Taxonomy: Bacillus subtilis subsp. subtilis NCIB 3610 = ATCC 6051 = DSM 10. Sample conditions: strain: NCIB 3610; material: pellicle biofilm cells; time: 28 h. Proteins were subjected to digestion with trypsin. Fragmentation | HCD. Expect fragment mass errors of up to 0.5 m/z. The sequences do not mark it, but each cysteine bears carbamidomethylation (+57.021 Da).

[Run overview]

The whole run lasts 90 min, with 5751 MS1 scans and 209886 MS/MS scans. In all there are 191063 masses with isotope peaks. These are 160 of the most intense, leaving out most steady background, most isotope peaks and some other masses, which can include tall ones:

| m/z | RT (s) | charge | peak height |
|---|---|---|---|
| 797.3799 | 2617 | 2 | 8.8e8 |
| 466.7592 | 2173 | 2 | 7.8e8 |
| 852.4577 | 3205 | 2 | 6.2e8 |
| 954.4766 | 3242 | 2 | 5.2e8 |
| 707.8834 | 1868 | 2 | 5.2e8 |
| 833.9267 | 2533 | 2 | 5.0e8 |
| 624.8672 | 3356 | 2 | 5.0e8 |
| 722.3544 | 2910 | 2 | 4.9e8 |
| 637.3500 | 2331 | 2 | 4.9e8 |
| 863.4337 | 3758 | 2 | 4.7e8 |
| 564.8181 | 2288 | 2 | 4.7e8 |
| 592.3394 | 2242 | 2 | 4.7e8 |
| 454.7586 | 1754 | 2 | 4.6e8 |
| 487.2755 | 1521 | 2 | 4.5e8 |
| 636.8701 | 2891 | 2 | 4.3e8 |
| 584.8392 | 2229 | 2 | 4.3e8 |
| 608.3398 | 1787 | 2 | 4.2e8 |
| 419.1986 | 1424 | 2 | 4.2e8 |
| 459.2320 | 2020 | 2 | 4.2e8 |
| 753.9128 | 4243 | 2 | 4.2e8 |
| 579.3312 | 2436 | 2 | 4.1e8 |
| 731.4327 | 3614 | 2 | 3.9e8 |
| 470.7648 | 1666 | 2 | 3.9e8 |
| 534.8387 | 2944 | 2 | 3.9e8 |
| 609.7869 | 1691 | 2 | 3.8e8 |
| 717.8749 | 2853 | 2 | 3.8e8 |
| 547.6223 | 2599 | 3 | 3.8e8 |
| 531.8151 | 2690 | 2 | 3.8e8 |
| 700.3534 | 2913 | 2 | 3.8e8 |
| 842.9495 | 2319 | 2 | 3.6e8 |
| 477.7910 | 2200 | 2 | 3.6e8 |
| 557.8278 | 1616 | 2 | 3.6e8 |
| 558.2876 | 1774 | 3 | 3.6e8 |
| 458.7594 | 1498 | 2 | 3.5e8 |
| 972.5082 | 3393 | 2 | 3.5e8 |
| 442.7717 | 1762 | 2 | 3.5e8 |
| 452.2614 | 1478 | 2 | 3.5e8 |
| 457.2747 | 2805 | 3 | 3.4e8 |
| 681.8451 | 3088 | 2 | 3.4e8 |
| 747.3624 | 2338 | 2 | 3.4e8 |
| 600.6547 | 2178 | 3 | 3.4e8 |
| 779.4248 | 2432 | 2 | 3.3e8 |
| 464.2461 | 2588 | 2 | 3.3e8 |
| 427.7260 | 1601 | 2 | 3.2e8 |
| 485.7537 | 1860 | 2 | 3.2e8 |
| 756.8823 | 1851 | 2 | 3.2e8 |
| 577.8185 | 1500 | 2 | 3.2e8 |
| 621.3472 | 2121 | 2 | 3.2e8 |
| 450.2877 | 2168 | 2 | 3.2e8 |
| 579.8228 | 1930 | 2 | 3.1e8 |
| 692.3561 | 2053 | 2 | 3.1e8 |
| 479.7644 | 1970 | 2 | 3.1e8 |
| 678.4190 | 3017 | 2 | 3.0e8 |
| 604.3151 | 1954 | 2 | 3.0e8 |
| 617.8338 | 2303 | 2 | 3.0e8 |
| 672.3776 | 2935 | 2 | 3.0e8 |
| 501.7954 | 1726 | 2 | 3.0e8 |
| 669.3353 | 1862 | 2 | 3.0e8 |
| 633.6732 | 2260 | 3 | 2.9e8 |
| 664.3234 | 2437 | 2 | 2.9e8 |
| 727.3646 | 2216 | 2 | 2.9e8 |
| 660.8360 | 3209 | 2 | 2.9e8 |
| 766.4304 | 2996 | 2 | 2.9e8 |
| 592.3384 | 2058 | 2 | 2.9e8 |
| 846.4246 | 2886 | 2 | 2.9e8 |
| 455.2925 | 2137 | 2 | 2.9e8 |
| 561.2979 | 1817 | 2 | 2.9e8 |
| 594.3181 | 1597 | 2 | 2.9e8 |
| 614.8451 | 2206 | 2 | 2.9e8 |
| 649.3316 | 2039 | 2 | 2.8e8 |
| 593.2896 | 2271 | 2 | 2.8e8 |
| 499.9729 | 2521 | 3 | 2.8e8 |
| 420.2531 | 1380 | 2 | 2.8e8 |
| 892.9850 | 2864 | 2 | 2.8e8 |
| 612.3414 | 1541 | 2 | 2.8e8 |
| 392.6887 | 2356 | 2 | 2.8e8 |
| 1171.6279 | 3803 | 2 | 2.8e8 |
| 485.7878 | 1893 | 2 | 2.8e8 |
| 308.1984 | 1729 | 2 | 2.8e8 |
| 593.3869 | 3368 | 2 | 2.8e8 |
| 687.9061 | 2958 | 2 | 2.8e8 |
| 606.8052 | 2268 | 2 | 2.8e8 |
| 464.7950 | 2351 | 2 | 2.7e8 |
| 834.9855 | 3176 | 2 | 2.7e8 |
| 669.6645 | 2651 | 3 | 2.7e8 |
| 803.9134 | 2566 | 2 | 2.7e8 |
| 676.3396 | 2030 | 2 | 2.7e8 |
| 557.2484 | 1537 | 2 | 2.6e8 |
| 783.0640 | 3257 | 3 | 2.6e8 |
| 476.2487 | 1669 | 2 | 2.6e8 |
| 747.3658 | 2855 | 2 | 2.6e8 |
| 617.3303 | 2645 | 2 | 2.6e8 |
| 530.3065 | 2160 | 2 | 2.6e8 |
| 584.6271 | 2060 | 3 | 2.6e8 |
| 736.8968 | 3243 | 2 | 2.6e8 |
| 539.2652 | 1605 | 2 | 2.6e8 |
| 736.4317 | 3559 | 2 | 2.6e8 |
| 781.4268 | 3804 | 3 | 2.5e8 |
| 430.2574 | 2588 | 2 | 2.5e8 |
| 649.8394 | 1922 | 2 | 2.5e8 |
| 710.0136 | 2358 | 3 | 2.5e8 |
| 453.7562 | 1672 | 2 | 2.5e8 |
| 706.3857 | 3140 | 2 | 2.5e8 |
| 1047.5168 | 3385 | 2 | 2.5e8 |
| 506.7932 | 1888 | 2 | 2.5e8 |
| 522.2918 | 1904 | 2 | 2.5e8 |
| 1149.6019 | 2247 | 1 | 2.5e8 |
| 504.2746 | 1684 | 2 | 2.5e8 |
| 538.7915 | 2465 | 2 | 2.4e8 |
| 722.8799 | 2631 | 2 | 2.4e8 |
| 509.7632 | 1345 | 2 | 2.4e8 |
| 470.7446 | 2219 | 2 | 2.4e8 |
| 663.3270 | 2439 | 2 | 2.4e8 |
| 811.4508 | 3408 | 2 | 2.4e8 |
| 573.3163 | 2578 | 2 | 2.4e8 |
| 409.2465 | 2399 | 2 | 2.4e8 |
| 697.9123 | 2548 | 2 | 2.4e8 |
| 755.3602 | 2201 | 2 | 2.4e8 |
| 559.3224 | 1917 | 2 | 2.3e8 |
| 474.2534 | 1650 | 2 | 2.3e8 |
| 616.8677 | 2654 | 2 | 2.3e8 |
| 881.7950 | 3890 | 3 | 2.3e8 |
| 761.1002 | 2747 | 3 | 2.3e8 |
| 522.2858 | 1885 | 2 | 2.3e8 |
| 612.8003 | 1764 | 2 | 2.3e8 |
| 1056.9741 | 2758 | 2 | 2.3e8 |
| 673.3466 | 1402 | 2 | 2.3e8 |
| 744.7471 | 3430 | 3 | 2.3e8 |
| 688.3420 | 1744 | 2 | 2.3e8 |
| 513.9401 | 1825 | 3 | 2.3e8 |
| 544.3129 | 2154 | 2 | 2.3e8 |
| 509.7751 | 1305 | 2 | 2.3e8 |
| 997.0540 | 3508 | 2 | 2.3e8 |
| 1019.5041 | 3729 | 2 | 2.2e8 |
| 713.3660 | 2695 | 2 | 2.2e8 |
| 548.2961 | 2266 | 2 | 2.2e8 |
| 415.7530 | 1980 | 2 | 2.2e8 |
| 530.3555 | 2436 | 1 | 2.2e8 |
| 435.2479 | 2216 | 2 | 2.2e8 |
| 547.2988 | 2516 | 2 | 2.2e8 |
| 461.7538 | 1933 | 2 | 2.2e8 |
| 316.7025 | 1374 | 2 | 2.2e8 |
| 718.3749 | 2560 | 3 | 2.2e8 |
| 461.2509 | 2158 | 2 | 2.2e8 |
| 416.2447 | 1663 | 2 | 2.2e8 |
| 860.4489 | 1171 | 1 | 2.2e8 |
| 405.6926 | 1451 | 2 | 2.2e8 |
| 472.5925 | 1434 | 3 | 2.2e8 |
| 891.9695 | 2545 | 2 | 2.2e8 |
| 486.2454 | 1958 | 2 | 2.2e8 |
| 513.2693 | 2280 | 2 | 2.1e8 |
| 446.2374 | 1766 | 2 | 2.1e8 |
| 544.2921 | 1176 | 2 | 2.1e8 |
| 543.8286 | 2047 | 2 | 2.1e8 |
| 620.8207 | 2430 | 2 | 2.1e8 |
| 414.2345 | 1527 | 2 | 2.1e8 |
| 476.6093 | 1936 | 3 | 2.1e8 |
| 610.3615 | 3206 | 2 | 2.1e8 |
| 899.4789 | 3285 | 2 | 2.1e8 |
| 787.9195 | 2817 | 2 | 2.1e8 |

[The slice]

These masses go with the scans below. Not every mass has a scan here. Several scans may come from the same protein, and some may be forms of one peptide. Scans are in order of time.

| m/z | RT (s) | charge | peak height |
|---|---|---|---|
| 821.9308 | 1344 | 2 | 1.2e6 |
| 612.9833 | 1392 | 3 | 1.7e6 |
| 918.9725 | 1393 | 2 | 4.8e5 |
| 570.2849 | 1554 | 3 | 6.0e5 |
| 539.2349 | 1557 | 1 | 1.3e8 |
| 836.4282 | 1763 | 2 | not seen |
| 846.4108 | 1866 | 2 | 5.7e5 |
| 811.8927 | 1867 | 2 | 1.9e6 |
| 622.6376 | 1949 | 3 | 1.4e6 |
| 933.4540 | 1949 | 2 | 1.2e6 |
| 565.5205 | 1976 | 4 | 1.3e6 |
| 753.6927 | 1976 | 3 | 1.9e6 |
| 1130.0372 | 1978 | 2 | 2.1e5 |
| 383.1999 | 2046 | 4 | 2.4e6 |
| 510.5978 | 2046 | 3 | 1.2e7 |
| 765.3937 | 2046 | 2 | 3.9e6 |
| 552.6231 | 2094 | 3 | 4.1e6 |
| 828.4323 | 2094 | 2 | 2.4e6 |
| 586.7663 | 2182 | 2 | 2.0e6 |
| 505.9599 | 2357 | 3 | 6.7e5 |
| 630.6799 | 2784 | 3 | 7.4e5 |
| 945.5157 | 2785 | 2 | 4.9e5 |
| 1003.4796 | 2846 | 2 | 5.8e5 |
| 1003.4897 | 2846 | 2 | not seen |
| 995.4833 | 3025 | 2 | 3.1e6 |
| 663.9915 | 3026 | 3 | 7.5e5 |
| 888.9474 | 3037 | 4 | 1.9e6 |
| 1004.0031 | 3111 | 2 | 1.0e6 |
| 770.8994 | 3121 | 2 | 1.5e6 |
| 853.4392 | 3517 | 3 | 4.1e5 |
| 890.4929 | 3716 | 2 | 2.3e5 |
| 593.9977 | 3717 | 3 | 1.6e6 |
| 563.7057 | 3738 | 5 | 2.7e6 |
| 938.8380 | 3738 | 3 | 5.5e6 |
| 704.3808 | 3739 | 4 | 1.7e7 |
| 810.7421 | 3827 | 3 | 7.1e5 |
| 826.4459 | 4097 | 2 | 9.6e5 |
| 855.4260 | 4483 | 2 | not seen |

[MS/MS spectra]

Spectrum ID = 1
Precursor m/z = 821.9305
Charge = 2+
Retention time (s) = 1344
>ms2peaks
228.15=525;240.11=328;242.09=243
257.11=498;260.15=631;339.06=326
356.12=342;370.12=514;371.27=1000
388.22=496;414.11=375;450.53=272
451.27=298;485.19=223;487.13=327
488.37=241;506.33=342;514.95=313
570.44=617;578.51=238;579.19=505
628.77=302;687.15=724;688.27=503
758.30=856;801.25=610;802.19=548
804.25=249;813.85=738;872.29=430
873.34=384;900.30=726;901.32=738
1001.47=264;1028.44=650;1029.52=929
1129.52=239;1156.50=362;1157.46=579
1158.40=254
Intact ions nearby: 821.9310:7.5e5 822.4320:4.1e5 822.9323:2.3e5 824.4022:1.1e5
Matched peaks: 260.15 [y2]; 388.22 [y3]; 487.13 [y4]; 414.11 [b3]; 485.19 [b4]; 687.15 [b6]; 801.25 [b7]; 900.30 [b8]; 450.53 [b8^2]; 1028.44 [b9]; 1156.50 [b10]; 242.09 [y2-H2O]; 370.12 [y3-H2O]; 257.11 [a2]
Ranking: {"RQEASDNVQQVQIK": "99%"}

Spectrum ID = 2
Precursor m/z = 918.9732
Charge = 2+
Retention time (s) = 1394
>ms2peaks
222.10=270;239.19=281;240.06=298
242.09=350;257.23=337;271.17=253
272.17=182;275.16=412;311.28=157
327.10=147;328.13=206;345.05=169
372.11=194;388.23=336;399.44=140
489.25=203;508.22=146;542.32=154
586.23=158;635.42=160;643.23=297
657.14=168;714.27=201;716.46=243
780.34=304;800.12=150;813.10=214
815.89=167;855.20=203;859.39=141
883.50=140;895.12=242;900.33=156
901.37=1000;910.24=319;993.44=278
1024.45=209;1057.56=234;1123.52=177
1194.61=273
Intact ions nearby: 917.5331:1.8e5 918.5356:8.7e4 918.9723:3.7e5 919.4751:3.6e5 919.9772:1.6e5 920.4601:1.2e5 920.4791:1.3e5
Matched peaks: 275.16 [y2]; 388.23 [y3]; 489.25 [y4]; 780.34 [y6]; 1024.45 [y8]; 1123.52 [y9]; 1194.61 [y10]; 328.13 [b3]; 643.23 [b6]; 714.27 [b7]; 1057.56 [b10]; 239.19 [b2-H2O]; 240.06 [b2-NH3]; 257.23 [b2 or y2-H2O]; 910.24 [precursor-H2O^2]
Ranking: {"KQAAEDAVEDQYTLKK": "99%"}

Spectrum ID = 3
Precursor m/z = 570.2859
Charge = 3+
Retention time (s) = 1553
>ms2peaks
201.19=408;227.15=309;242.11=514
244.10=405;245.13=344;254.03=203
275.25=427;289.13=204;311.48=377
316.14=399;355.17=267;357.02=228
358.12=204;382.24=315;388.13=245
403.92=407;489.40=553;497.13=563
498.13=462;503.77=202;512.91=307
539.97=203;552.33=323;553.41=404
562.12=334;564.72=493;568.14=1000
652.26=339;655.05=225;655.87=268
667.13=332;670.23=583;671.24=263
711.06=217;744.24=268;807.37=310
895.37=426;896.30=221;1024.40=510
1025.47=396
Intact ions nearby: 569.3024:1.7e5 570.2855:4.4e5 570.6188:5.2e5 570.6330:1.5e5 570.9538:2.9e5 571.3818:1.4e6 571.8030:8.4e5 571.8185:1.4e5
Relative to scan 2, this peptide measures about 128.10 Da lighter. The peaks in common include scan 2's y2, y3, y4 and y8. Shifted by that mass: scan 2's y6 to 652.26 (y5 here).
Matched peaks: 275.25 [y2]; 388.13 [y3]; 489.40 [y4]; 652.26 [y5]; 895.37 [y7]; 1024.40 [y8]; 512.91 [y8^2]; 562.12 [y9^2]; 655.05 [y11^2]; 254.03 [b3-NH3]; 497.13 [b5-H2O]; 568.14 [b6-H2O]; 503.77 [y8-H2O^2 or y13^3]; 896.30 [y7 M+1]; 1025.47 [y8 M+1]
Ranking: {"QAAEDAVEDQYTLKK": "99%"}

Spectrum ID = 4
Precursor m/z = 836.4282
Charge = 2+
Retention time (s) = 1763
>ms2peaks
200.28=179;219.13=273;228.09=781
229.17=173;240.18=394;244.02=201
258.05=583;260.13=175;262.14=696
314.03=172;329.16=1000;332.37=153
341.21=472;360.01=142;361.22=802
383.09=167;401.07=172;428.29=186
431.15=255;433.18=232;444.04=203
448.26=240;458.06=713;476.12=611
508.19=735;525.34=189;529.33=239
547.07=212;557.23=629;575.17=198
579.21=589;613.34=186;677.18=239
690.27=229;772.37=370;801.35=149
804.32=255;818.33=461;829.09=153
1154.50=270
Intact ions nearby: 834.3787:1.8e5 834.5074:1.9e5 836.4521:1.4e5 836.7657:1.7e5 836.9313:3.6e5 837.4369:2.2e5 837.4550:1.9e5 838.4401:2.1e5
Matched peaks: 677.18 [y6]; 228.09 [b2]; 341.21 [b3]; 200.28 [a2]
Ranking: {"NIIISHTTDGANM(ox)LR": "60%", "another sequence or form": "40%"}

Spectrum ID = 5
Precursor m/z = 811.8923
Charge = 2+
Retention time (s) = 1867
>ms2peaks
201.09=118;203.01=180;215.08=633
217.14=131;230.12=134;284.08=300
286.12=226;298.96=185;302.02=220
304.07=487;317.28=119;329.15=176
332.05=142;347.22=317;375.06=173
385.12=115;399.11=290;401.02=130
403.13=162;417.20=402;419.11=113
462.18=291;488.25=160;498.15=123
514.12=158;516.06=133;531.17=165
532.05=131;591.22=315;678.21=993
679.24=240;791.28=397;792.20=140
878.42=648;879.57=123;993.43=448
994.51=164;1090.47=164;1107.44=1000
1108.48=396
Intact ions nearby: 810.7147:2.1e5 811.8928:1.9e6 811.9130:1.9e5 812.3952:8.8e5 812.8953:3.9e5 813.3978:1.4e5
Matched peaks: 347.22 [y3]; 462.18 [y4]; 591.22 [y5]; 678.21 [y6]; 791.28 [y7]; 878.42 [y8]; 993.43 [y9]; 1107.44 [y10]; 215.08 [b2]; 302.02 [b3]; 417.20 [b4]; 516.06 [b5]; 329.15 [y3-H2O]; 1090.47 [y10-NH3]; 284.08 [b3-H2O]; 399.11 [b4-H2O]; 498.15 [b5-H2O]; 488.25 [a5 or y9-H2O^2]; 679.24 [y6 M+1]; 792.20 [y7 M+1]; 879.57 [y8 M+1]; 994.51 [y9 M+1]; 1108.48 [y10 M+1]
Ranking: {"LTSDVNDSISEDSIK": "99%"}

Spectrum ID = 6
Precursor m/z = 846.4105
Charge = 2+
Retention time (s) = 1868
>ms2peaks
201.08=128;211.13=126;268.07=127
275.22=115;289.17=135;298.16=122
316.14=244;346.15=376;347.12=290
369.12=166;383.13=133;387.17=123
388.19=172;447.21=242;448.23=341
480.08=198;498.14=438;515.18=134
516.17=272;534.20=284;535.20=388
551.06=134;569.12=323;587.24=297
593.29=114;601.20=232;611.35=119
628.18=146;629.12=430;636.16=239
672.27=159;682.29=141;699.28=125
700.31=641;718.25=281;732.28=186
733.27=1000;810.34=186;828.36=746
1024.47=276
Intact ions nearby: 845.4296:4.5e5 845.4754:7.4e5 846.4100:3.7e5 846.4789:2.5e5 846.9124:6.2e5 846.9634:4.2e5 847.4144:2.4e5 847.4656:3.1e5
Against scan 3, the neutral mass is about 17.03 Da lighter. Recurring here: scan 3's y2, y3 and y8.
Matched peaks: 275.22 [y2]; 388.19 [y3]; 448.23 [y7^2]; 1024.47 [y8]; 383.13 [b4]; 498.14 [b5]; 569.12 [b6]; 480.08 [b5-H2O]; 551.06 [b6-H2O]
Ranking: {"(pyro)-QAAEDAVEDQYTLKK": "99%"}

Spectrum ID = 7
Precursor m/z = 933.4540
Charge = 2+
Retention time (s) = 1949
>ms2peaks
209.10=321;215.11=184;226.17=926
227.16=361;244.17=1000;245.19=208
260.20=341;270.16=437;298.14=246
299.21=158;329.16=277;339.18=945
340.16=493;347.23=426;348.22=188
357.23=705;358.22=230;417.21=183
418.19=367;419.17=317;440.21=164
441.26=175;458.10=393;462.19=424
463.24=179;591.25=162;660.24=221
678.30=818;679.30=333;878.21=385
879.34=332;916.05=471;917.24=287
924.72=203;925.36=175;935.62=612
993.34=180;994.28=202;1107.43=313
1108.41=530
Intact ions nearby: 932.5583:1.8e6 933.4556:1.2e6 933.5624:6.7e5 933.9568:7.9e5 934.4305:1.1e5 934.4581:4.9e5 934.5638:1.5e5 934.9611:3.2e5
Against scan 5, this peptide measures about 243.12 Da heavier. Shared peaks include scan 5's y3, y4, y5, y6, y9 and y10. Shifted by that mass: that scan's b2 to 458.10 (b4 here), b4 to 660.24 (b6 here).
Matched peaks: 260.20 [y2]; 347.23 [y3]; 462.19 [y4]; 591.25 [y5]; 678.30 [y6]; 993.34 [y9]; 1107.43 [y10]; 244.17 [b2]; 357.23 [b3]; 458.10 [b4]; 660.24 [b6]; 226.17 [b2-H2O]; 339.18 [b3-H2O]; 440.21 [b4-H2O]; 441.26 [b4-NH3]; 329.16 [a3 or y3-H2O]; 924.72 [precursor-H2O^2]; 358.22 [b3 M+1]; 463.24 [y4 M+1]; 679.30 [y6 M+1]
Ranking: {"DKLTSDVNDSISEDSIK": "99%"}

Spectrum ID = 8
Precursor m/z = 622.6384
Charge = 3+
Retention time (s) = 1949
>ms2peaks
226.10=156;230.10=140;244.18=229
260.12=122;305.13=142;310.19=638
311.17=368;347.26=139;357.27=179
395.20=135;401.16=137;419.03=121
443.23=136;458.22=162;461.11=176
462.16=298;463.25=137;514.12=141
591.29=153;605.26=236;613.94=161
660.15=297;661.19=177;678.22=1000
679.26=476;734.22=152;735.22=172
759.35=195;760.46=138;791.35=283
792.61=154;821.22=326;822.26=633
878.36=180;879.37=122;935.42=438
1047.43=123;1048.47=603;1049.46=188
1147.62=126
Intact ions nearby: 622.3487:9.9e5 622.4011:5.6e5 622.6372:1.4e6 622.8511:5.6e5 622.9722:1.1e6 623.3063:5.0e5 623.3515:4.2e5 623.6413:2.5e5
The same neutral mass as scan 7, at another charge and at about the same time. The peaks in common include that scan's b2, b3, b4, y2, y3, y4, y5 and y6.
Matched peaks: 260.12 [y2]; 347.26 [y3]; 462.16 [y4]; 591.29 [y5]; 678.22 [y6]; 791.35 [y7]; 878.36 [y8]; 244.18 [b2]; 357.27 [b3]; 458.22 [b4]; 230.10 [b4^2]; 759.35 [b7]; 226.10 [b2-H2O]; 679.26 [y6 M+1]; 879.37 [y8 M+1]
Ranking: {"DKLTSDVNDSISEDSIK": "99%"}

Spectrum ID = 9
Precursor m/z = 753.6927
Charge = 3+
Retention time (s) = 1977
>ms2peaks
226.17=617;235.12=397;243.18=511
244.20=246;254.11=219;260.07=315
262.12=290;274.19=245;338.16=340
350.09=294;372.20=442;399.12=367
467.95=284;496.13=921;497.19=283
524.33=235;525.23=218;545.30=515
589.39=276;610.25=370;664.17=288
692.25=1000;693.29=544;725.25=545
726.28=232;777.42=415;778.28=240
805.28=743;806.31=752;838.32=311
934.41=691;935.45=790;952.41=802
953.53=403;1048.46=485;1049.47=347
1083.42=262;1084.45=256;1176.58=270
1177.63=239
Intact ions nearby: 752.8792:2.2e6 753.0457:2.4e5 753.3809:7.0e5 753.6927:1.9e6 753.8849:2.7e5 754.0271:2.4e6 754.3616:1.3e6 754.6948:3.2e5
Matched peaks: 262.12 [y2]; 399.12 [y3]; 496.13 [y4]; 610.25 [y5]; 725.25 [y6]; 838.32 [y7]; 952.41 [y8]; 1083.42 [y9]; 254.11 [b2]; 545.30 [b4]; 692.25 [b5]; 805.28 [b6]; 934.41 [b7]; 467.95 [b7^2]; 1048.46 [b8]; 1176.58 [b9]; 226.17 [a2]; 497.19 [y4 M+1]; 693.29 [b5 M+1]; 726.28 [y6 M+1]; 953.53 [y8 M+1]; 1049.47 [b8 M+1]; 1177.63 [b9 M+1]
Ranking: {"RPQYFIENQMNIDNPHDK": "99%"}

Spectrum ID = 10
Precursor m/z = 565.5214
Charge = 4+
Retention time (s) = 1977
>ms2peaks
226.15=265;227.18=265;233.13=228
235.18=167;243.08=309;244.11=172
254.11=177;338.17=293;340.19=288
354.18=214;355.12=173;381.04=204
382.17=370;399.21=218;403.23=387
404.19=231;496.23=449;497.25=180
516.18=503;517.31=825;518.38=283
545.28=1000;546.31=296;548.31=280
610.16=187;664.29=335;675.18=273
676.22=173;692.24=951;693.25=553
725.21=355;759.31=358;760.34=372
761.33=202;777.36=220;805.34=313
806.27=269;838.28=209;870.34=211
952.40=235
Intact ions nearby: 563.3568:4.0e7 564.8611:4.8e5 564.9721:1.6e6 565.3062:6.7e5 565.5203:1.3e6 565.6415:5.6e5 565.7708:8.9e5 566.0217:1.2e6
Same neutral mass as scan 9, in a different charge state and at about the same time. Recurring here: that scan's b5, b6, y3, y4, y5, y6, y7 and y8.
Matched peaks: 399.21 [y3]; 496.23 [y4]; 610.16 [y5]; 725.21 [y6]; 838.28 [y7]; 952.40 [y8]; 254.11 [b2]; 382.17 [b3]; 545.28 [b4]; 692.24 [b5]; 805.34 [b6]; 403.23 [b6^2]; 675.18 [b5-NH3]; 226.15 [a2]; 354.18 [a3]; 777.36 [a6]; 497.25 [y4 M+1]; 546.31 [b4 M+1]; 693.25 [b5 M+1]
Ranking: {"RPQYFIENQMNIDNPHDK": "99%"}

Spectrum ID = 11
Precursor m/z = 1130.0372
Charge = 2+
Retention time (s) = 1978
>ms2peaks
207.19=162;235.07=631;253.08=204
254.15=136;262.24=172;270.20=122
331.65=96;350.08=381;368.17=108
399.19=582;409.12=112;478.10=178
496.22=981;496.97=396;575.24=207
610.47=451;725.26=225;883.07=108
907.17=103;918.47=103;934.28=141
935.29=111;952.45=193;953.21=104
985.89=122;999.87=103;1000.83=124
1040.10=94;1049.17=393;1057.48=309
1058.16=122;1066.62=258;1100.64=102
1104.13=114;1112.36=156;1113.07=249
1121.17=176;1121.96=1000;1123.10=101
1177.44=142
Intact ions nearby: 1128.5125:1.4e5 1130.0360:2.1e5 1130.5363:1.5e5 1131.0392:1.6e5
The same neutral mass as scan 10, in a different charge state and at about the same time. Shared peaks include that scan's b2, y3, y4, y5, y6 and y8.
Matched peaks: 262.24 [y2]; 399.19 [y3]; 496.22 [y4]; 610.47 [y5]; 725.26 [y6]; 952.45 [y8]; 254.15 [b2]; 1121.17 [precursor-H2O^2]; 1121.96 [precursor-NH3^2]
Ranking: {"RPQYFIENQMNIDNPHDK": "90%"}

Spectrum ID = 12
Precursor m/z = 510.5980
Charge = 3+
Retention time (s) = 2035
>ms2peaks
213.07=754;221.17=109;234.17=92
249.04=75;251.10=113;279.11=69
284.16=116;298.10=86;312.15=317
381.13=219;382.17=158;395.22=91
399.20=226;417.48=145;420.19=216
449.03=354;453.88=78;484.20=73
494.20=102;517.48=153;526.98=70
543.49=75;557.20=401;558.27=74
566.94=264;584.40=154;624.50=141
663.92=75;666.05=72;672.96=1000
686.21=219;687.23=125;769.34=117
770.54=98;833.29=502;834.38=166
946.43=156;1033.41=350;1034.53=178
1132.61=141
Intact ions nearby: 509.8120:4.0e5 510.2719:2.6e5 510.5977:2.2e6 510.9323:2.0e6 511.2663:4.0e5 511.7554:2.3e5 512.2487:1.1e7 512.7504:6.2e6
Matched peaks: 420.19 [y3]; 557.20 [y4]; 279.11 [y4^2]; 686.21 [y5]; 833.29 [y6]; 417.48 [y6^2]; 946.43 [y7]; 1033.41 [y8]; 517.48 [y8^2]; 1132.61 [y9]; 566.94 [y9^2]; 624.50 [y10^2]; 672.96 [y11^2]; 449.03 [y11^3]; 249.04 [b5^2]; 663.92 [y11-H2O^2]; 381.13 [b4-NH3]; 558.27 [y4 M+1]; 687.23 [y5 M+1]; 834.38 [y6 M+1]; 1034.53 [y8 M+1]
Ranking: {"GKPDVSIFEHCLK": "99%"}

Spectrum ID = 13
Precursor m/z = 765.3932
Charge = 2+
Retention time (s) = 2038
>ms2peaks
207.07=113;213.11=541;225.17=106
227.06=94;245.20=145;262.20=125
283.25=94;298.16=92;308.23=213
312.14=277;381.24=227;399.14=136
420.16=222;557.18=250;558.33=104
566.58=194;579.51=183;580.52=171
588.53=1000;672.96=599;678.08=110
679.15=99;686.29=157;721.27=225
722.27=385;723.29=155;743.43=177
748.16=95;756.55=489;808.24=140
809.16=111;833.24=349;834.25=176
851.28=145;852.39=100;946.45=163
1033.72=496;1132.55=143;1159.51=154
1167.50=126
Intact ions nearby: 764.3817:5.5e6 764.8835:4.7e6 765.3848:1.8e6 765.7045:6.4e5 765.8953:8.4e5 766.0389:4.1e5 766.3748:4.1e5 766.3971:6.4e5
Same neutral mass as scan 12, at another charge and at about the same time. Shared peaks include scan 12's y3, y4, y5, y6, y7, y8, y9 and y11^2.
Matched peaks: 420.16 [y3]; 557.18 [y4]; 686.29 [y5]; 833.24 [y6]; 946.45 [y7]; 1033.72 [y8]; 1132.55 [y9]; 672.96 [y11^2]; 283.25 [b3]; 381.24 [b4-NH3]; 756.55 [precursor-H2O^2]; 558.33 [y4 M+1]; 834.25 [y6 M+1]
Ranking: {"GKPDVSIFEHCLK": "99%"}

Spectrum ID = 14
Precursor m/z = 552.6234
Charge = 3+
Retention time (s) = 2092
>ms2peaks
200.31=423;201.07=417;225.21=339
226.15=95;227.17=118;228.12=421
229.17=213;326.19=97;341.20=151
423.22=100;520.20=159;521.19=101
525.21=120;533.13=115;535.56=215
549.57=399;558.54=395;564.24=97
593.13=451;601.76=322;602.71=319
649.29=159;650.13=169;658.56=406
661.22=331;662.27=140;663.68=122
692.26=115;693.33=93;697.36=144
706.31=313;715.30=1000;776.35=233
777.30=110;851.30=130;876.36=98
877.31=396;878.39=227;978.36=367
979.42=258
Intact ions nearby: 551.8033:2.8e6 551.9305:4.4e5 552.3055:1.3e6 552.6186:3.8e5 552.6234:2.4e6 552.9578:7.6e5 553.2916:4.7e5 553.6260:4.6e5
Matched peaks: 533.13 [y4]; 661.22 [y6]; 776.35 [y7]; 877.31 [y8]; 978.36 [y9]; 558.54 [y10^2]; 601.76 [y11^2]; 658.56 [y12^2]; 715.30 [y13^2]; 228.12 [b2]; 341.20 [b3]; 649.29 [y12-H2O^2]; 662.27 [y6 M+1]; 777.30 [y7 M+1]; 878.39 [y8 M+1]; 979.42 [y9 M+1]
Ranking: {"NIIISHTTDGANMLR": "99%"}

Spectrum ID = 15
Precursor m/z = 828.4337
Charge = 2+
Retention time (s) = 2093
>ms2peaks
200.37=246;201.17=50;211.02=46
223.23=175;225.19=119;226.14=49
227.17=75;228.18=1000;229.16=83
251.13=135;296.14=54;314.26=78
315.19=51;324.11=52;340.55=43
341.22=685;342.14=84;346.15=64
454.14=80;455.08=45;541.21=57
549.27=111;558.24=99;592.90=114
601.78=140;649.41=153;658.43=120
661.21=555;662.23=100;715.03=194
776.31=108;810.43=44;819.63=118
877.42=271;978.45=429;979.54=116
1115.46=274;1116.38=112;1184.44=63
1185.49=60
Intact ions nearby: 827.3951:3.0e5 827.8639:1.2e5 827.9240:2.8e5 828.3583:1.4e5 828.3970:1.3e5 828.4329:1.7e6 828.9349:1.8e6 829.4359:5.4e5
Same neutral mass as scan 14, at another charge and at about the same time. The peaks in common include scan 14's y6, y7, y8, y9, y10^2, y11^2, y12^2 and y13^2.
Matched peaks: 661.21 [y6]; 776.31 [y7]; 877.42 [y8]; 978.45 [y9]; 1115.46 [y10]; 558.24 [y10^2]; 601.78 [y11^2]; 658.43 [y12^2]; 715.03 [y13^2]; 228.18 [b2]; 341.22 [b3]; 454.14 [b4]; 541.21 [b5]; 549.27 [y10-H2O^2]; 1184.44 [y11-H2O]; 592.90 [y11-H2O^2]; 649.41 [y12-H2O^2]; 211.02 [b2-NH3]; 324.11 [b3-NH3]; 819.63 [precursor-H2O^2]; 662.23 [y6 M+1]; 979.54 [y9 M+1]; 1116.38 [y10 M+1]
Ranking: {"NIIISHTTDGANMLR": "99%"}

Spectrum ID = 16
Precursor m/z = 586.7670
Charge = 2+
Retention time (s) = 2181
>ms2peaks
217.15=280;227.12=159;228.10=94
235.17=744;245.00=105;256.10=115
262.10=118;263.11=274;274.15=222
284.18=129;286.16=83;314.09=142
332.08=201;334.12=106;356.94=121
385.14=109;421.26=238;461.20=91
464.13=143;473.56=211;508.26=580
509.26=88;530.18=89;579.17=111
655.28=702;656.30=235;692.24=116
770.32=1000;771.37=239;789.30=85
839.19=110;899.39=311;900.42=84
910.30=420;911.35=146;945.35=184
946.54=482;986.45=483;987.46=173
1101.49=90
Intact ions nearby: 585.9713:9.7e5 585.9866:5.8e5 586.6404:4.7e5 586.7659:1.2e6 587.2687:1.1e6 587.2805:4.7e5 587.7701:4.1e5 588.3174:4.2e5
Matched peaks: 421.26 [y3]; 508.26 [y4]; 655.28 [y5]; 770.32 [y6]; 899.39 [y7]; 986.45 [y8]; 1101.49 [y9]; 385.14 [b4-H2O]; 256.10 [b3-H2O or y2-H2O]; 274.15 [y2 or b3]; 509.26 [y4 M+1]; 656.30 [y5 M+1]; 771.37 [y6 M+1]; 900.42 [y7 M+1]; 987.46 [y8 M+1]
Ranking: {"ADSEDFSFVR": "99%"}

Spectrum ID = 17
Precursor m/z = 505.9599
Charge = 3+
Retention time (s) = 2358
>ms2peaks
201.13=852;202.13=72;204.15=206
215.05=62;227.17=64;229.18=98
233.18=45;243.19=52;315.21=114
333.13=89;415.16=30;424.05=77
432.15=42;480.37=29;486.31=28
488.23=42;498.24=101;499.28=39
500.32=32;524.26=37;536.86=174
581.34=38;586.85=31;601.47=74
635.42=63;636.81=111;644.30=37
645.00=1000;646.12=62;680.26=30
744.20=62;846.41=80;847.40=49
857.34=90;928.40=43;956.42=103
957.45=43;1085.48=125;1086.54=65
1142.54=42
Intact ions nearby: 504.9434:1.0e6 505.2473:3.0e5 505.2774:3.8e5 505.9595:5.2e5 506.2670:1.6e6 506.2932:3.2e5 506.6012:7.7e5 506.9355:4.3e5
Matched peaks: 201.13 [y3^2]; 498.24 [y4]; 635.42 [y5]; 846.41 [y7]; 424.05 [y7^2]; 524.26 [y9^2]; 645.00 [y11^2]; 227.17 [b2]; 480.37 [y4-H2O]; 636.81 [y11-NH3^2 or y11-H2O^2]; 499.28 [y4 M+1]; 847.40 [y7 M+1]
Ranking: {"LLELSNPNHPLLR": "99%"}

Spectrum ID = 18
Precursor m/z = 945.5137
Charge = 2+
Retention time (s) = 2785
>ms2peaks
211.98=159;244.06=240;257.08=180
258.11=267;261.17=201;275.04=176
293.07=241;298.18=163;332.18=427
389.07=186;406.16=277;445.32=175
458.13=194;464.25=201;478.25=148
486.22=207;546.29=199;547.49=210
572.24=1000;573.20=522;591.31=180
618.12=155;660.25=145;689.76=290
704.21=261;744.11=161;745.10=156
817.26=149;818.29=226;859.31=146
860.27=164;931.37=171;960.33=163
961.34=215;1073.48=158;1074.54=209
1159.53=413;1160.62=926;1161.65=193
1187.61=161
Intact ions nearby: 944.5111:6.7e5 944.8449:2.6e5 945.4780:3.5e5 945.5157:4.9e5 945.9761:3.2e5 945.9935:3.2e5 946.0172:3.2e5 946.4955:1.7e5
Matched peaks: 275.04 [y2]; 572.24 [y5]; 744.11 [y7]; 859.31 [y8]; 960.33 [y9]; 1073.48 [y10]; 478.25 [b4]; 591.31 [b5]; 704.21 [b6]; 817.26 [b7]; 257.08 [y2-H2O]; 258.11 [y2-NH3]; 458.13 [y4-NH3]; 332.18 [b3-NH3]
Ranking: {"GKYELLLLTN(deam)GDPSLQK": "95%"}

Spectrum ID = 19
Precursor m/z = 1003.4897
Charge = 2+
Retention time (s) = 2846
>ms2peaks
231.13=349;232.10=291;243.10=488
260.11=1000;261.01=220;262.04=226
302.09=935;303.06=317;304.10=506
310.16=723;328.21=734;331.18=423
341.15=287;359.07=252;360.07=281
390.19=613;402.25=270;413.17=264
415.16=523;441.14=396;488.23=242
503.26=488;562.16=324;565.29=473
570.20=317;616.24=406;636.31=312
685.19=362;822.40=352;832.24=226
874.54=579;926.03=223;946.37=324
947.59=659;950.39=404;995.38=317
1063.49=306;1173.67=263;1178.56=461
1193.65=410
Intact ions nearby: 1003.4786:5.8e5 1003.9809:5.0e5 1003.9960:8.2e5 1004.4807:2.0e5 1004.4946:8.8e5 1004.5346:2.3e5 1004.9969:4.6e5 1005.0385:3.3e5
Matched peaks: 262.04 [y2]; 390.19 [y4]; 503.26 [y5]; 616.24 [y6]; 832.24 [y8]; 946.37 [y9]; 1173.67 [y11]; 231.13 [b2]; 302.09 [b3]; 415.16 [b4]; 562.16 [b5]
Ranking: {"DDAIM(ox)VGDNLNTDILGASR": "90%"}

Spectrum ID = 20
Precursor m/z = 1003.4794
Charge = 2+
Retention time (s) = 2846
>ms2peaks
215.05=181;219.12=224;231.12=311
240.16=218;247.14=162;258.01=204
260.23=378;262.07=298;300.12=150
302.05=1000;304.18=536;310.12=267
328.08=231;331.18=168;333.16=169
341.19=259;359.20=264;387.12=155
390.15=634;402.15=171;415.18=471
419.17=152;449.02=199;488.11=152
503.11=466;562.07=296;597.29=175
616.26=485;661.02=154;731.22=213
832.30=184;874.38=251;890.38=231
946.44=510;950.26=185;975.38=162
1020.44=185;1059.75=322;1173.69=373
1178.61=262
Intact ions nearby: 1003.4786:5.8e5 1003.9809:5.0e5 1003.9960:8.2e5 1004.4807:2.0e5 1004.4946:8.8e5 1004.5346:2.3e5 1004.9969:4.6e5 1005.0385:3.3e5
Same precursor as scan 19 and at about the same time. Shared peaks include that scan's b5, y2, y4, y5, y6, y8, y9 and y11.
Matched peaks: 262.07 [y2]; 333.16 [y3]; 390.15 [y4]; 503.11 [y5]; 616.26 [y6]; 731.22 [y7]; 832.30 [y8]; 946.44 [y9]; 1059.75 [y10]; 1173.69 [y11]; 231.12 [b2]; 302.05 [b3]; 415.18 [b4]; 562.07 [b5]; 661.02 [b6]; 387.12 [a4]
Ranking: {"DDAIM(ox)VGDNLNTDILGASR": "99%"}

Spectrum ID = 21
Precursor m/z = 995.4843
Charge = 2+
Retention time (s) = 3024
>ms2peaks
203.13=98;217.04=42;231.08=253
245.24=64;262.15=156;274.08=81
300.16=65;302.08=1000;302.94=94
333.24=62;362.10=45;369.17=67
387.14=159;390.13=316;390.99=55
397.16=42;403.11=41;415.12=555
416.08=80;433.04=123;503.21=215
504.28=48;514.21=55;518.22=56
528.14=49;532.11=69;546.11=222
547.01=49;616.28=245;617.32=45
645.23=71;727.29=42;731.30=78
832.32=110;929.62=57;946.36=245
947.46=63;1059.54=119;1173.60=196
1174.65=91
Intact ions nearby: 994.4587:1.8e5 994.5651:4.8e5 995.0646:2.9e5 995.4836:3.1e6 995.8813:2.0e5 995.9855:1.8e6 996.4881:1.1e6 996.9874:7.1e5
Compared with scan 20, the neutral mass is about 15.99 Da lighter. The peaks in common include scan 20's y4, y5, y6, y7, y8, y9, y10 and y11. Moved by the same mass: scan 20's b5 to 546.11, b6 to 645.23.
Matched peaks: 262.15 [y2]; 333.24 [y3]; 390.13 [y4]; 503.21 [y5]; 616.28 [y6]; 731.30 [y7]; 832.32 [y8]; 946.36 [y9]; 1059.54 [y10]; 1173.60 [y11]; 231.08 [b2]; 302.08 [b3]; 415.12 [b4]; 546.11 [b5]; 645.23 [b6]; 397.16 [b4-H2O]; 528.14 [b5-H2O]; 203.13 [a2]; 274.08 [a3]; 387.14 [a4]; 518.22 [a5]; 390.99 [y4 M+1]; 416.08 [b4 M+1]; 504.28 [y5 M+1]; 547.01 [b5 M+1]; 947.46 [y9 M+1]; 1174.65 [y11 M+1]
Ranking: {"DDAIMVGDNLNTDILGASR": "99%"}

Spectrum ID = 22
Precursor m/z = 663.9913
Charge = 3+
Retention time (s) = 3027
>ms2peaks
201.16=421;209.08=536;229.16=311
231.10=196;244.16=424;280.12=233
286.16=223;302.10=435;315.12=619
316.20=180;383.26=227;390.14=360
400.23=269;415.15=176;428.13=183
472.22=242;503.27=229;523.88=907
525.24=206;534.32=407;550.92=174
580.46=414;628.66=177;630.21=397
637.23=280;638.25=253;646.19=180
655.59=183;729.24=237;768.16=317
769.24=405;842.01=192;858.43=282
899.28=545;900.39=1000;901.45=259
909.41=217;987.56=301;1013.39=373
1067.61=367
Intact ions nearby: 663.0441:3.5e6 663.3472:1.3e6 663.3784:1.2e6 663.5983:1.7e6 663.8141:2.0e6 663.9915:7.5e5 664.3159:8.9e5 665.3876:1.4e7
Same neutral mass as scan 21, at another charge and at about the same time. The peaks in common include that scan's b2, b3, b4, y4 and y5.
Matched peaks: 390.14 [y4]; 503.27 [y5]; 231.10 [b2]; 302.10 [b3]; 415.15 [b4]; 630.21 [b12^2]
Ranking: {"DDAIMVGDNLNTDILGASR": "90%"}

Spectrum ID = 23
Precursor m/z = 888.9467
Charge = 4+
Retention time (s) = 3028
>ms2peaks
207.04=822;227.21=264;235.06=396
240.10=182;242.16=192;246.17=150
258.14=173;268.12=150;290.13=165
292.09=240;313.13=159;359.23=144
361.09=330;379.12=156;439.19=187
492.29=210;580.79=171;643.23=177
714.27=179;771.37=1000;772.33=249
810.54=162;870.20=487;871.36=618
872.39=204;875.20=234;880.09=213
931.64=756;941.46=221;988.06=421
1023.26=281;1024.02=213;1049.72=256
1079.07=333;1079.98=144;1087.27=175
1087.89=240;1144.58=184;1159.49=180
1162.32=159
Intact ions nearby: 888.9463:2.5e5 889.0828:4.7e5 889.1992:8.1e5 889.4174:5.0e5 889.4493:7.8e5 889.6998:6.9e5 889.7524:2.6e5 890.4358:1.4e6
Matched peaks: 246.17 [y2]; 359.23 [y3]; 643.23 [y6]; 714.27 [y7]; 771.37 [y8]; 870.20 [y9]; 941.46 [y10]; 227.21 [b2]; 1162.32 [b22^2]; 871.36 [b24^3]; 439.19 [b4-H2O]; 772.33 [y8 M+1]
Ranking: {"ILTETPGTYHHSVMVANLSEAACEAVGANGLLAR": "90%"}

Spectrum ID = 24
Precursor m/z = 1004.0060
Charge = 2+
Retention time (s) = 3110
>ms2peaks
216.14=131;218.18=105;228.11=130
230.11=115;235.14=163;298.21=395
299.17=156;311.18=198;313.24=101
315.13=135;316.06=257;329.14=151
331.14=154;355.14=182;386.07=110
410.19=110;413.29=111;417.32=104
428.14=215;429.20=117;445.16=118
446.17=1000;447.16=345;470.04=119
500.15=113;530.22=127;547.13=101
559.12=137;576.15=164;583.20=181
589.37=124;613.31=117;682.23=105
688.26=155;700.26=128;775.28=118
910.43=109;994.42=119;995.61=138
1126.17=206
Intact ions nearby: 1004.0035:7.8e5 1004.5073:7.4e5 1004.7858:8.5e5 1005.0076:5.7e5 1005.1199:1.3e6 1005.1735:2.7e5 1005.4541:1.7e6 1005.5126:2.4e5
Matched peaks: 446.17 [y4]; 559.12 [y5]; 688.26 [y6]; 775.28 [y7]; 316.06 [b3]; 429.20 [b4]; 530.22 [b5]; 700.26 [b7]; 331.14 [y3-H2O]; 428.14 [y4-H2O]; 298.21 [b3-H2O]; 583.20 [b6-H2O]; 682.23 [b7-H2O]; 447.16 [y4 M+1]
Ranking: {"DTVITAVNTVMSSEIPSDK": "99%"}

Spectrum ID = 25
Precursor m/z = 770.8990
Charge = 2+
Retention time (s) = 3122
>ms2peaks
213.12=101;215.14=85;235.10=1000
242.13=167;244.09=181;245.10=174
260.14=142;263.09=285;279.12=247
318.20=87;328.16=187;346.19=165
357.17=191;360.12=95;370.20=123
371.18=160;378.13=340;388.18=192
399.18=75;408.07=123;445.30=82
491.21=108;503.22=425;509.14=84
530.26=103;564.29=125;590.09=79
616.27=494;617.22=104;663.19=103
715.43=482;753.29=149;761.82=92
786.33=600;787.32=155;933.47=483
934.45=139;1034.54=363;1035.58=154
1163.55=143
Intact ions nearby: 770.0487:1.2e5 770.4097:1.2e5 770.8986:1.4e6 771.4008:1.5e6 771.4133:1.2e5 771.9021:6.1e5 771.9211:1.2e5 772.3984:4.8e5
Matched peaks: 260.14 [y2]; 388.18 [y3]; 503.22 [y4]; 616.27 [y5]; 715.43 [y6]; 786.33 [y7]; 933.47 [y8]; 1034.54 [y9]; 1163.55 [y10]; 263.09 [b2]; 378.13 [b3]; 242.13 [y2-H2O]; 370.20 [y3-H2O]; 371.18 [y3-NH3]; 360.12 [b3-H2O]; 590.09 [b5-H2O]; 235.10 [a2]; 761.82 [precursor-H2O^2]; 617.22 [y5 M+1]; 787.32 [y7 M+1]; 934.45 [y8 M+1]; 1035.58 [y9 M+1]
Ranking: {"VYDETFAVLDQLK": "99%"}

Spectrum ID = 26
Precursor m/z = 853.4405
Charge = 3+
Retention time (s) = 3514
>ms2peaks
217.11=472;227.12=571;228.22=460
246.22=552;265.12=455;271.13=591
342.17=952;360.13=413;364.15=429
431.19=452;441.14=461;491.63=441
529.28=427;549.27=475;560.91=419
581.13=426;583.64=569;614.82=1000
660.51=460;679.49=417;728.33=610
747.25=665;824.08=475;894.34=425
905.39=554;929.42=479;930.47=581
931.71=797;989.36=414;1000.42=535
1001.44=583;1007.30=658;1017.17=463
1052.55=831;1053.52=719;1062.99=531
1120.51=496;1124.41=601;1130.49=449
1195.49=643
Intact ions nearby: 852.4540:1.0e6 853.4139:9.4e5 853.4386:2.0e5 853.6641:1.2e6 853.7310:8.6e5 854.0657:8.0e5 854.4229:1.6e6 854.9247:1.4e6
Matched peaks: 905.39 [y8]; 1052.55 [y9]; 1007.30 [b8]; 1120.51 [b9]; 560.91 [b9^2]; 265.12 [a2]
Ranking: {"EYTDNRIDLVSSIFDSISEVKK": "60%", "another sequence or form": "40%"}

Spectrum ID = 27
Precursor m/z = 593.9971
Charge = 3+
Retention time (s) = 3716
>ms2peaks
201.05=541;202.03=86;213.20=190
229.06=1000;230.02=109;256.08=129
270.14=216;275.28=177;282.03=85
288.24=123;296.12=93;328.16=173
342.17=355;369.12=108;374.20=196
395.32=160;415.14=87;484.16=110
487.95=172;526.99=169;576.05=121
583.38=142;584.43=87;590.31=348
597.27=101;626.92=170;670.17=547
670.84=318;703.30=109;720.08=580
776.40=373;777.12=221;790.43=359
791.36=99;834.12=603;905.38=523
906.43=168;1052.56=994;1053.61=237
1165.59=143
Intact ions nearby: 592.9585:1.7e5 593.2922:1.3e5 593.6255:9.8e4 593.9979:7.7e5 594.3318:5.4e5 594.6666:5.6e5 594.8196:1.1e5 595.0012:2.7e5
Matched peaks: 275.28 [y2]; 374.20 [y3]; 590.31 [y5]; 703.30 [y6]; 790.43 [y7]; 905.38 [y8]; 1052.56 [y9]; 526.99 [y9^2]; 1165.59 [y10]; 583.38 [y10^2]; 626.92 [y11^2]; 670.17 [y12^2]; 720.08 [y13^2]; 776.40 [y14^2]; 834.12 [y15^2]; 229.06 [b2]; 342.17 [b3]; 597.27 [b6-H2O]; 201.05 [a2]; 791.36 [y7 M+1]; 906.43 [y8 M+1]; 1053.61 [y9 M+1]
Ranking: {"IDLVSSIFDSISEVKK": "99%"}

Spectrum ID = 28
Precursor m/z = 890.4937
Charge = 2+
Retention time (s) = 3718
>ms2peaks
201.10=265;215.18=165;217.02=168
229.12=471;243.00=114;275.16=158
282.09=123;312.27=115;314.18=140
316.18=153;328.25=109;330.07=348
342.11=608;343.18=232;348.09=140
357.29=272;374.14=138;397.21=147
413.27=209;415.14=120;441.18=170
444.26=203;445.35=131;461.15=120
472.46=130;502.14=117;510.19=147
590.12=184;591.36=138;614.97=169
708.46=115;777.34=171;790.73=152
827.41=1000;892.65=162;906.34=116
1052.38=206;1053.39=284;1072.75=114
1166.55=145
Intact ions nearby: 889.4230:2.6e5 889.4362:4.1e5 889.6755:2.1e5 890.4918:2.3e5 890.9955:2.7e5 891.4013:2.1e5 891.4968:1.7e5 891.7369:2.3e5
The same neutral mass as scan 27, at another charge and at about the same time. Shared peaks include that scan's b2, b3, y2, y3, y5 and y9.
Matched peaks: 275.16 [y2]; 374.14 [y3]; 590.12 [y5]; 1052.38 [y9]; 229.12 [b2]; 342.11 [b3]; 441.18 [b4]; 510.19 [b5-H2O]; 201.10 [a2]; 314.18 [a3]; 413.27 [a4]
Ranking: {"IDLVSSIFDSISEVKK": "99%"}

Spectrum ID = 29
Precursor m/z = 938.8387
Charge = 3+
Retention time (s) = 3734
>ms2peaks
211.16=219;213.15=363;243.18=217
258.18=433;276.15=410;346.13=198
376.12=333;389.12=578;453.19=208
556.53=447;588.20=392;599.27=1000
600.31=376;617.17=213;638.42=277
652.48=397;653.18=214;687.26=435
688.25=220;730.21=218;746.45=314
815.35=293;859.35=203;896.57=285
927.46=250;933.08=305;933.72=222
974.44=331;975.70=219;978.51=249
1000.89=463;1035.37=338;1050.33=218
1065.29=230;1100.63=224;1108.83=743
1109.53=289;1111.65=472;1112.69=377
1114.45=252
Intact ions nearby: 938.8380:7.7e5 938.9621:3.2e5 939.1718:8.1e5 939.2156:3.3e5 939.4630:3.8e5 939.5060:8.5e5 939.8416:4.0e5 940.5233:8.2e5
Matched peaks: 276.15 [y2]; 389.12 [y3]; 599.27 [y5]; 746.45 [y6]; 859.35 [y7]; 974.44 [y8]; 1111.65 [y9]; 556.53 [y9^2]; 1000.89 [y17^2]; 1114.45 [y19^2]; 243.18 [b2]; 588.20 [b5]; 687.26 [b6]; 815.35 [b7]; 652.48 [b11^2]; 978.51 [b17^2]; 1035.37 [b18^2]; 1108.83 [b19^2]; 933.08 [precursor-H2O^3]; 600.31 [y5 M+1]; 688.25 [b6 M+1]; 1112.69 [y9 M+1]
Ranking: {"KNETDVKPDYIISSLHDLFPILEK": "99%"}

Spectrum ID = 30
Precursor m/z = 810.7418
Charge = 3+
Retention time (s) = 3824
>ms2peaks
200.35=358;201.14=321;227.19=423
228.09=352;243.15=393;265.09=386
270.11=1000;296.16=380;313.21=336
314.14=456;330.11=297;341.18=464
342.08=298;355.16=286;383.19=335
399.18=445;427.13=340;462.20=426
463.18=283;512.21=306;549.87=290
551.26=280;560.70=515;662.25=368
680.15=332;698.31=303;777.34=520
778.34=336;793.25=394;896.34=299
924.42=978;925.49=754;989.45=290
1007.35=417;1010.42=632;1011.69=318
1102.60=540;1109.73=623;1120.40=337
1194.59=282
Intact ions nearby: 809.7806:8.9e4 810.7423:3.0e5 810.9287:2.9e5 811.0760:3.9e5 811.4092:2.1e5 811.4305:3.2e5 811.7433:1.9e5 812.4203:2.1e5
Matched peaks: 462.20 [y4]; 662.25 [y6]; 777.34 [y7]; 924.42 [y8]; 1007.35 [b8]; 1120.40 [b9]; 560.70 [b9^2]; 1194.59 [y11-NH3]; 989.45 [b8-H2O]; 265.09 [a2]; 778.34 [y7 M+1]
Ranking: {"EYTDNRIDLVSSIFDSISEVK": "90%"}

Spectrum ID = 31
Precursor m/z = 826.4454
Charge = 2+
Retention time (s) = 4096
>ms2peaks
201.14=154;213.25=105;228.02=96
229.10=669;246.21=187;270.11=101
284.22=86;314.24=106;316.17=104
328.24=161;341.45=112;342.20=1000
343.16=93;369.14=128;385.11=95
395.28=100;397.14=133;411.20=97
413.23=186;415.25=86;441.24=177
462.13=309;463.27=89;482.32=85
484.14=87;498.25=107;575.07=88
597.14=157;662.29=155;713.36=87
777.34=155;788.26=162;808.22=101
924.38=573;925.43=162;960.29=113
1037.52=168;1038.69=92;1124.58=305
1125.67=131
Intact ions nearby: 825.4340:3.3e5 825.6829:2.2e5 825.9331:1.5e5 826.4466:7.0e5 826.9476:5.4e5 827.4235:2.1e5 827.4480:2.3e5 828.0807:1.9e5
Against scan 27, this peptide measures about 128.09 Da lighter. Recurring here: that scan's b2 and b3. Shifted by that mass: scan 27's y3 to 246.21 (y2 here), y5 to 462.13 (y4 here), y7 to 662.29 (y6 here), y8 to 777.34 (y7 here), y9 to 924.38 (y8 here).
Matched peaks: 246.21 [y2]; 462.13 [y4]; 662.29 [y6]; 777.34 [y7]; 924.38 [y8]; 1037.52 [y9]; 1124.58 [y10]; 229.10 [b2]; 342.20 [b3]; 441.24 [b4]; 201.14 [a2]; 314.24 [a3]; 413.23 [a4]; 463.27 [y4 M+1]; 925.43 [y8 M+1]; 1038.69 [y9 M+1]; 1125.67 [y10 M+1]
Ranking: {"IDLVSSIFDSISEVK": "99%"}

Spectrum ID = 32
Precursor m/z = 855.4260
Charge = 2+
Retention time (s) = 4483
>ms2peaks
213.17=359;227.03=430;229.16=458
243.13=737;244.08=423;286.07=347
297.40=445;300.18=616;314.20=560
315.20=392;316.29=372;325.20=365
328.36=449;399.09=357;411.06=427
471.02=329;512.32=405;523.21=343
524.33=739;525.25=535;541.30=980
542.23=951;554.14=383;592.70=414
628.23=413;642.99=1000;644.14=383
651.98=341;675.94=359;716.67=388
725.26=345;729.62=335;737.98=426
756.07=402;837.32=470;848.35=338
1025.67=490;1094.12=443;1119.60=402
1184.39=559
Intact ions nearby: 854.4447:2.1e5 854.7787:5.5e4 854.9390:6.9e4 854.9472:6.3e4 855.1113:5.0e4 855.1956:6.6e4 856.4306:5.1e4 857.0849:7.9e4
Matched peaks: 524.33 [y4]; 328.36 [b3]; 399.09 [b4]; 229.16 [a2]; 300.18 [a3]
Ranking: {"KQAAEDAVEDQYTLK with an M+1 precursor": "60%", "another sequence or form": "40%"}

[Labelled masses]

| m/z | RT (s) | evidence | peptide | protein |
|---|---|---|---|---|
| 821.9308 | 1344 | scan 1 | RQEASDNVQQVQIK | pgpH |
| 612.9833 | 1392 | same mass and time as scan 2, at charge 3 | KQAAEDAVEDQYTLKK | pgpH |
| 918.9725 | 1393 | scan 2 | KQAAEDAVEDQYTLKK | pgpH |
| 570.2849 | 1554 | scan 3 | QAAEDAVEDQYTLKK | pgpH |
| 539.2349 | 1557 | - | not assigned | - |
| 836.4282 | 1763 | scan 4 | NIIISHTTDGANM(ox)LR (uncertain) | pgpH, if the peptide is right |
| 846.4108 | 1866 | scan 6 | (pyro)-QAAEDAVEDQYTLKK | pgpH |
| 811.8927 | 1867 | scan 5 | LTSDVNDSISEDSIK | pgpH |
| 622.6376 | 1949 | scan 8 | DKLTSDVNDSISEDSIK | pgpH |
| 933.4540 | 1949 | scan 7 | DKLTSDVNDSISEDSIK | pgpH |
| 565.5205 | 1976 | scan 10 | RPQYFIENQMNIDNPHDK | pgpH |
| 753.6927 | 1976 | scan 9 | RPQYFIENQMNIDNPHDK | pgpH |
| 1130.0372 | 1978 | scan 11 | RPQYFIENQMNIDNPHDK | pgpH |
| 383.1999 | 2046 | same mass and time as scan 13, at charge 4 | GKPDVSIFEHCLK | serB |
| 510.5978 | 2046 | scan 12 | GKPDVSIFEHCLK | serB |
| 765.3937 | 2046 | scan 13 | GKPDVSIFEHCLK | serB |
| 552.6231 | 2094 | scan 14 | NIIISHTTDGANMLR | pgpH |
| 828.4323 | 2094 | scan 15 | NIIISHTTDGANMLR | pgpH |
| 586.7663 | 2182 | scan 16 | ADSEDFSFVR | pgpH |
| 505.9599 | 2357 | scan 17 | LLELSNPNHPLLR | pgpH |
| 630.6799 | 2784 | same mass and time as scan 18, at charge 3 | GKYELLLLTN(deam)GDPSLQK | serB |
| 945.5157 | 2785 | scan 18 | GKYELLLLTN(deam)GDPSLQK | serB |
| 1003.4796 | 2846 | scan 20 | DDAIM(ox)VGDNLNTDILGASR | serB |
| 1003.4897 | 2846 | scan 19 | DDAIM(ox)VGDNLNTDILGASR | serB |
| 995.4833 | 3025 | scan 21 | DDAIMVGDNLNTDILGASR | serB |
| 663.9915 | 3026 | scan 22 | DDAIMVGDNLNTDILGASR | serB |
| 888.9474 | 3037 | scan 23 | ILTETPGTYHHSVMVANLSEAACEAVGANGLLAR | pgpH |
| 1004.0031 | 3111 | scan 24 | DTVITAVNTVMSSEIPSDK | pgpH |
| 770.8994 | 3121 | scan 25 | VYDETFAVLDQLK | serB |
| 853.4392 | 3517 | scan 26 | EYTDNRIDLVSSIFDSISEVKK (uncertain) | pgpH, if the peptide is right |
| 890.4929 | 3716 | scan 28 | IDLVSSIFDSISEVKK | pgpH |
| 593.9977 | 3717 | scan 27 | IDLVSSIFDSISEVKK | pgpH |
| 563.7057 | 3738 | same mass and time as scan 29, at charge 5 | KNETDVKPDYIISSLHDLFPILEK | serB |
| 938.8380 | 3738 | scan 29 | KNETDVKPDYIISSLHDLFPILEK | serB |
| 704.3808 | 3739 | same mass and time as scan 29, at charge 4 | KNETDVKPDYIISSLHDLFPILEK | serB |
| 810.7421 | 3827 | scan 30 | EYTDNRIDLVSSIFDSISEVK | pgpH |
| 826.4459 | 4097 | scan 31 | IDLVSSIFDSISEVK | pgpH |
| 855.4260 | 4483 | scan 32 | KQAAEDAVEDQYTLK with an M+1 precursor (uncertain) | pgpH, if the peptide is right |

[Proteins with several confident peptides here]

- Scans 1, 2, 3, 5, 6, 7, 8, 9, 10, 11, 14, 15, 16, 17, 23, 24, 27, 28, 30 and 31: 14 peptides of Cyclic-di-AMP phosphodiesterase PgpH (pgpH, P46344). These scans cover residues 77-114, 134-150, 155-183, 231-244, 480-492, 494-527, 540-557 and 565-579 of its 711 residues. Scans 4, 26 and 32 may belong here too.
- Scans 12, 13, 18, 19, 20, 21, 22, 25 and 29: 5 peptides of Phosphoserine phosphatase (serB, P94512). These scans cover residues 132-161, 186-198, 205-223 and 237-260 of its 260 residues.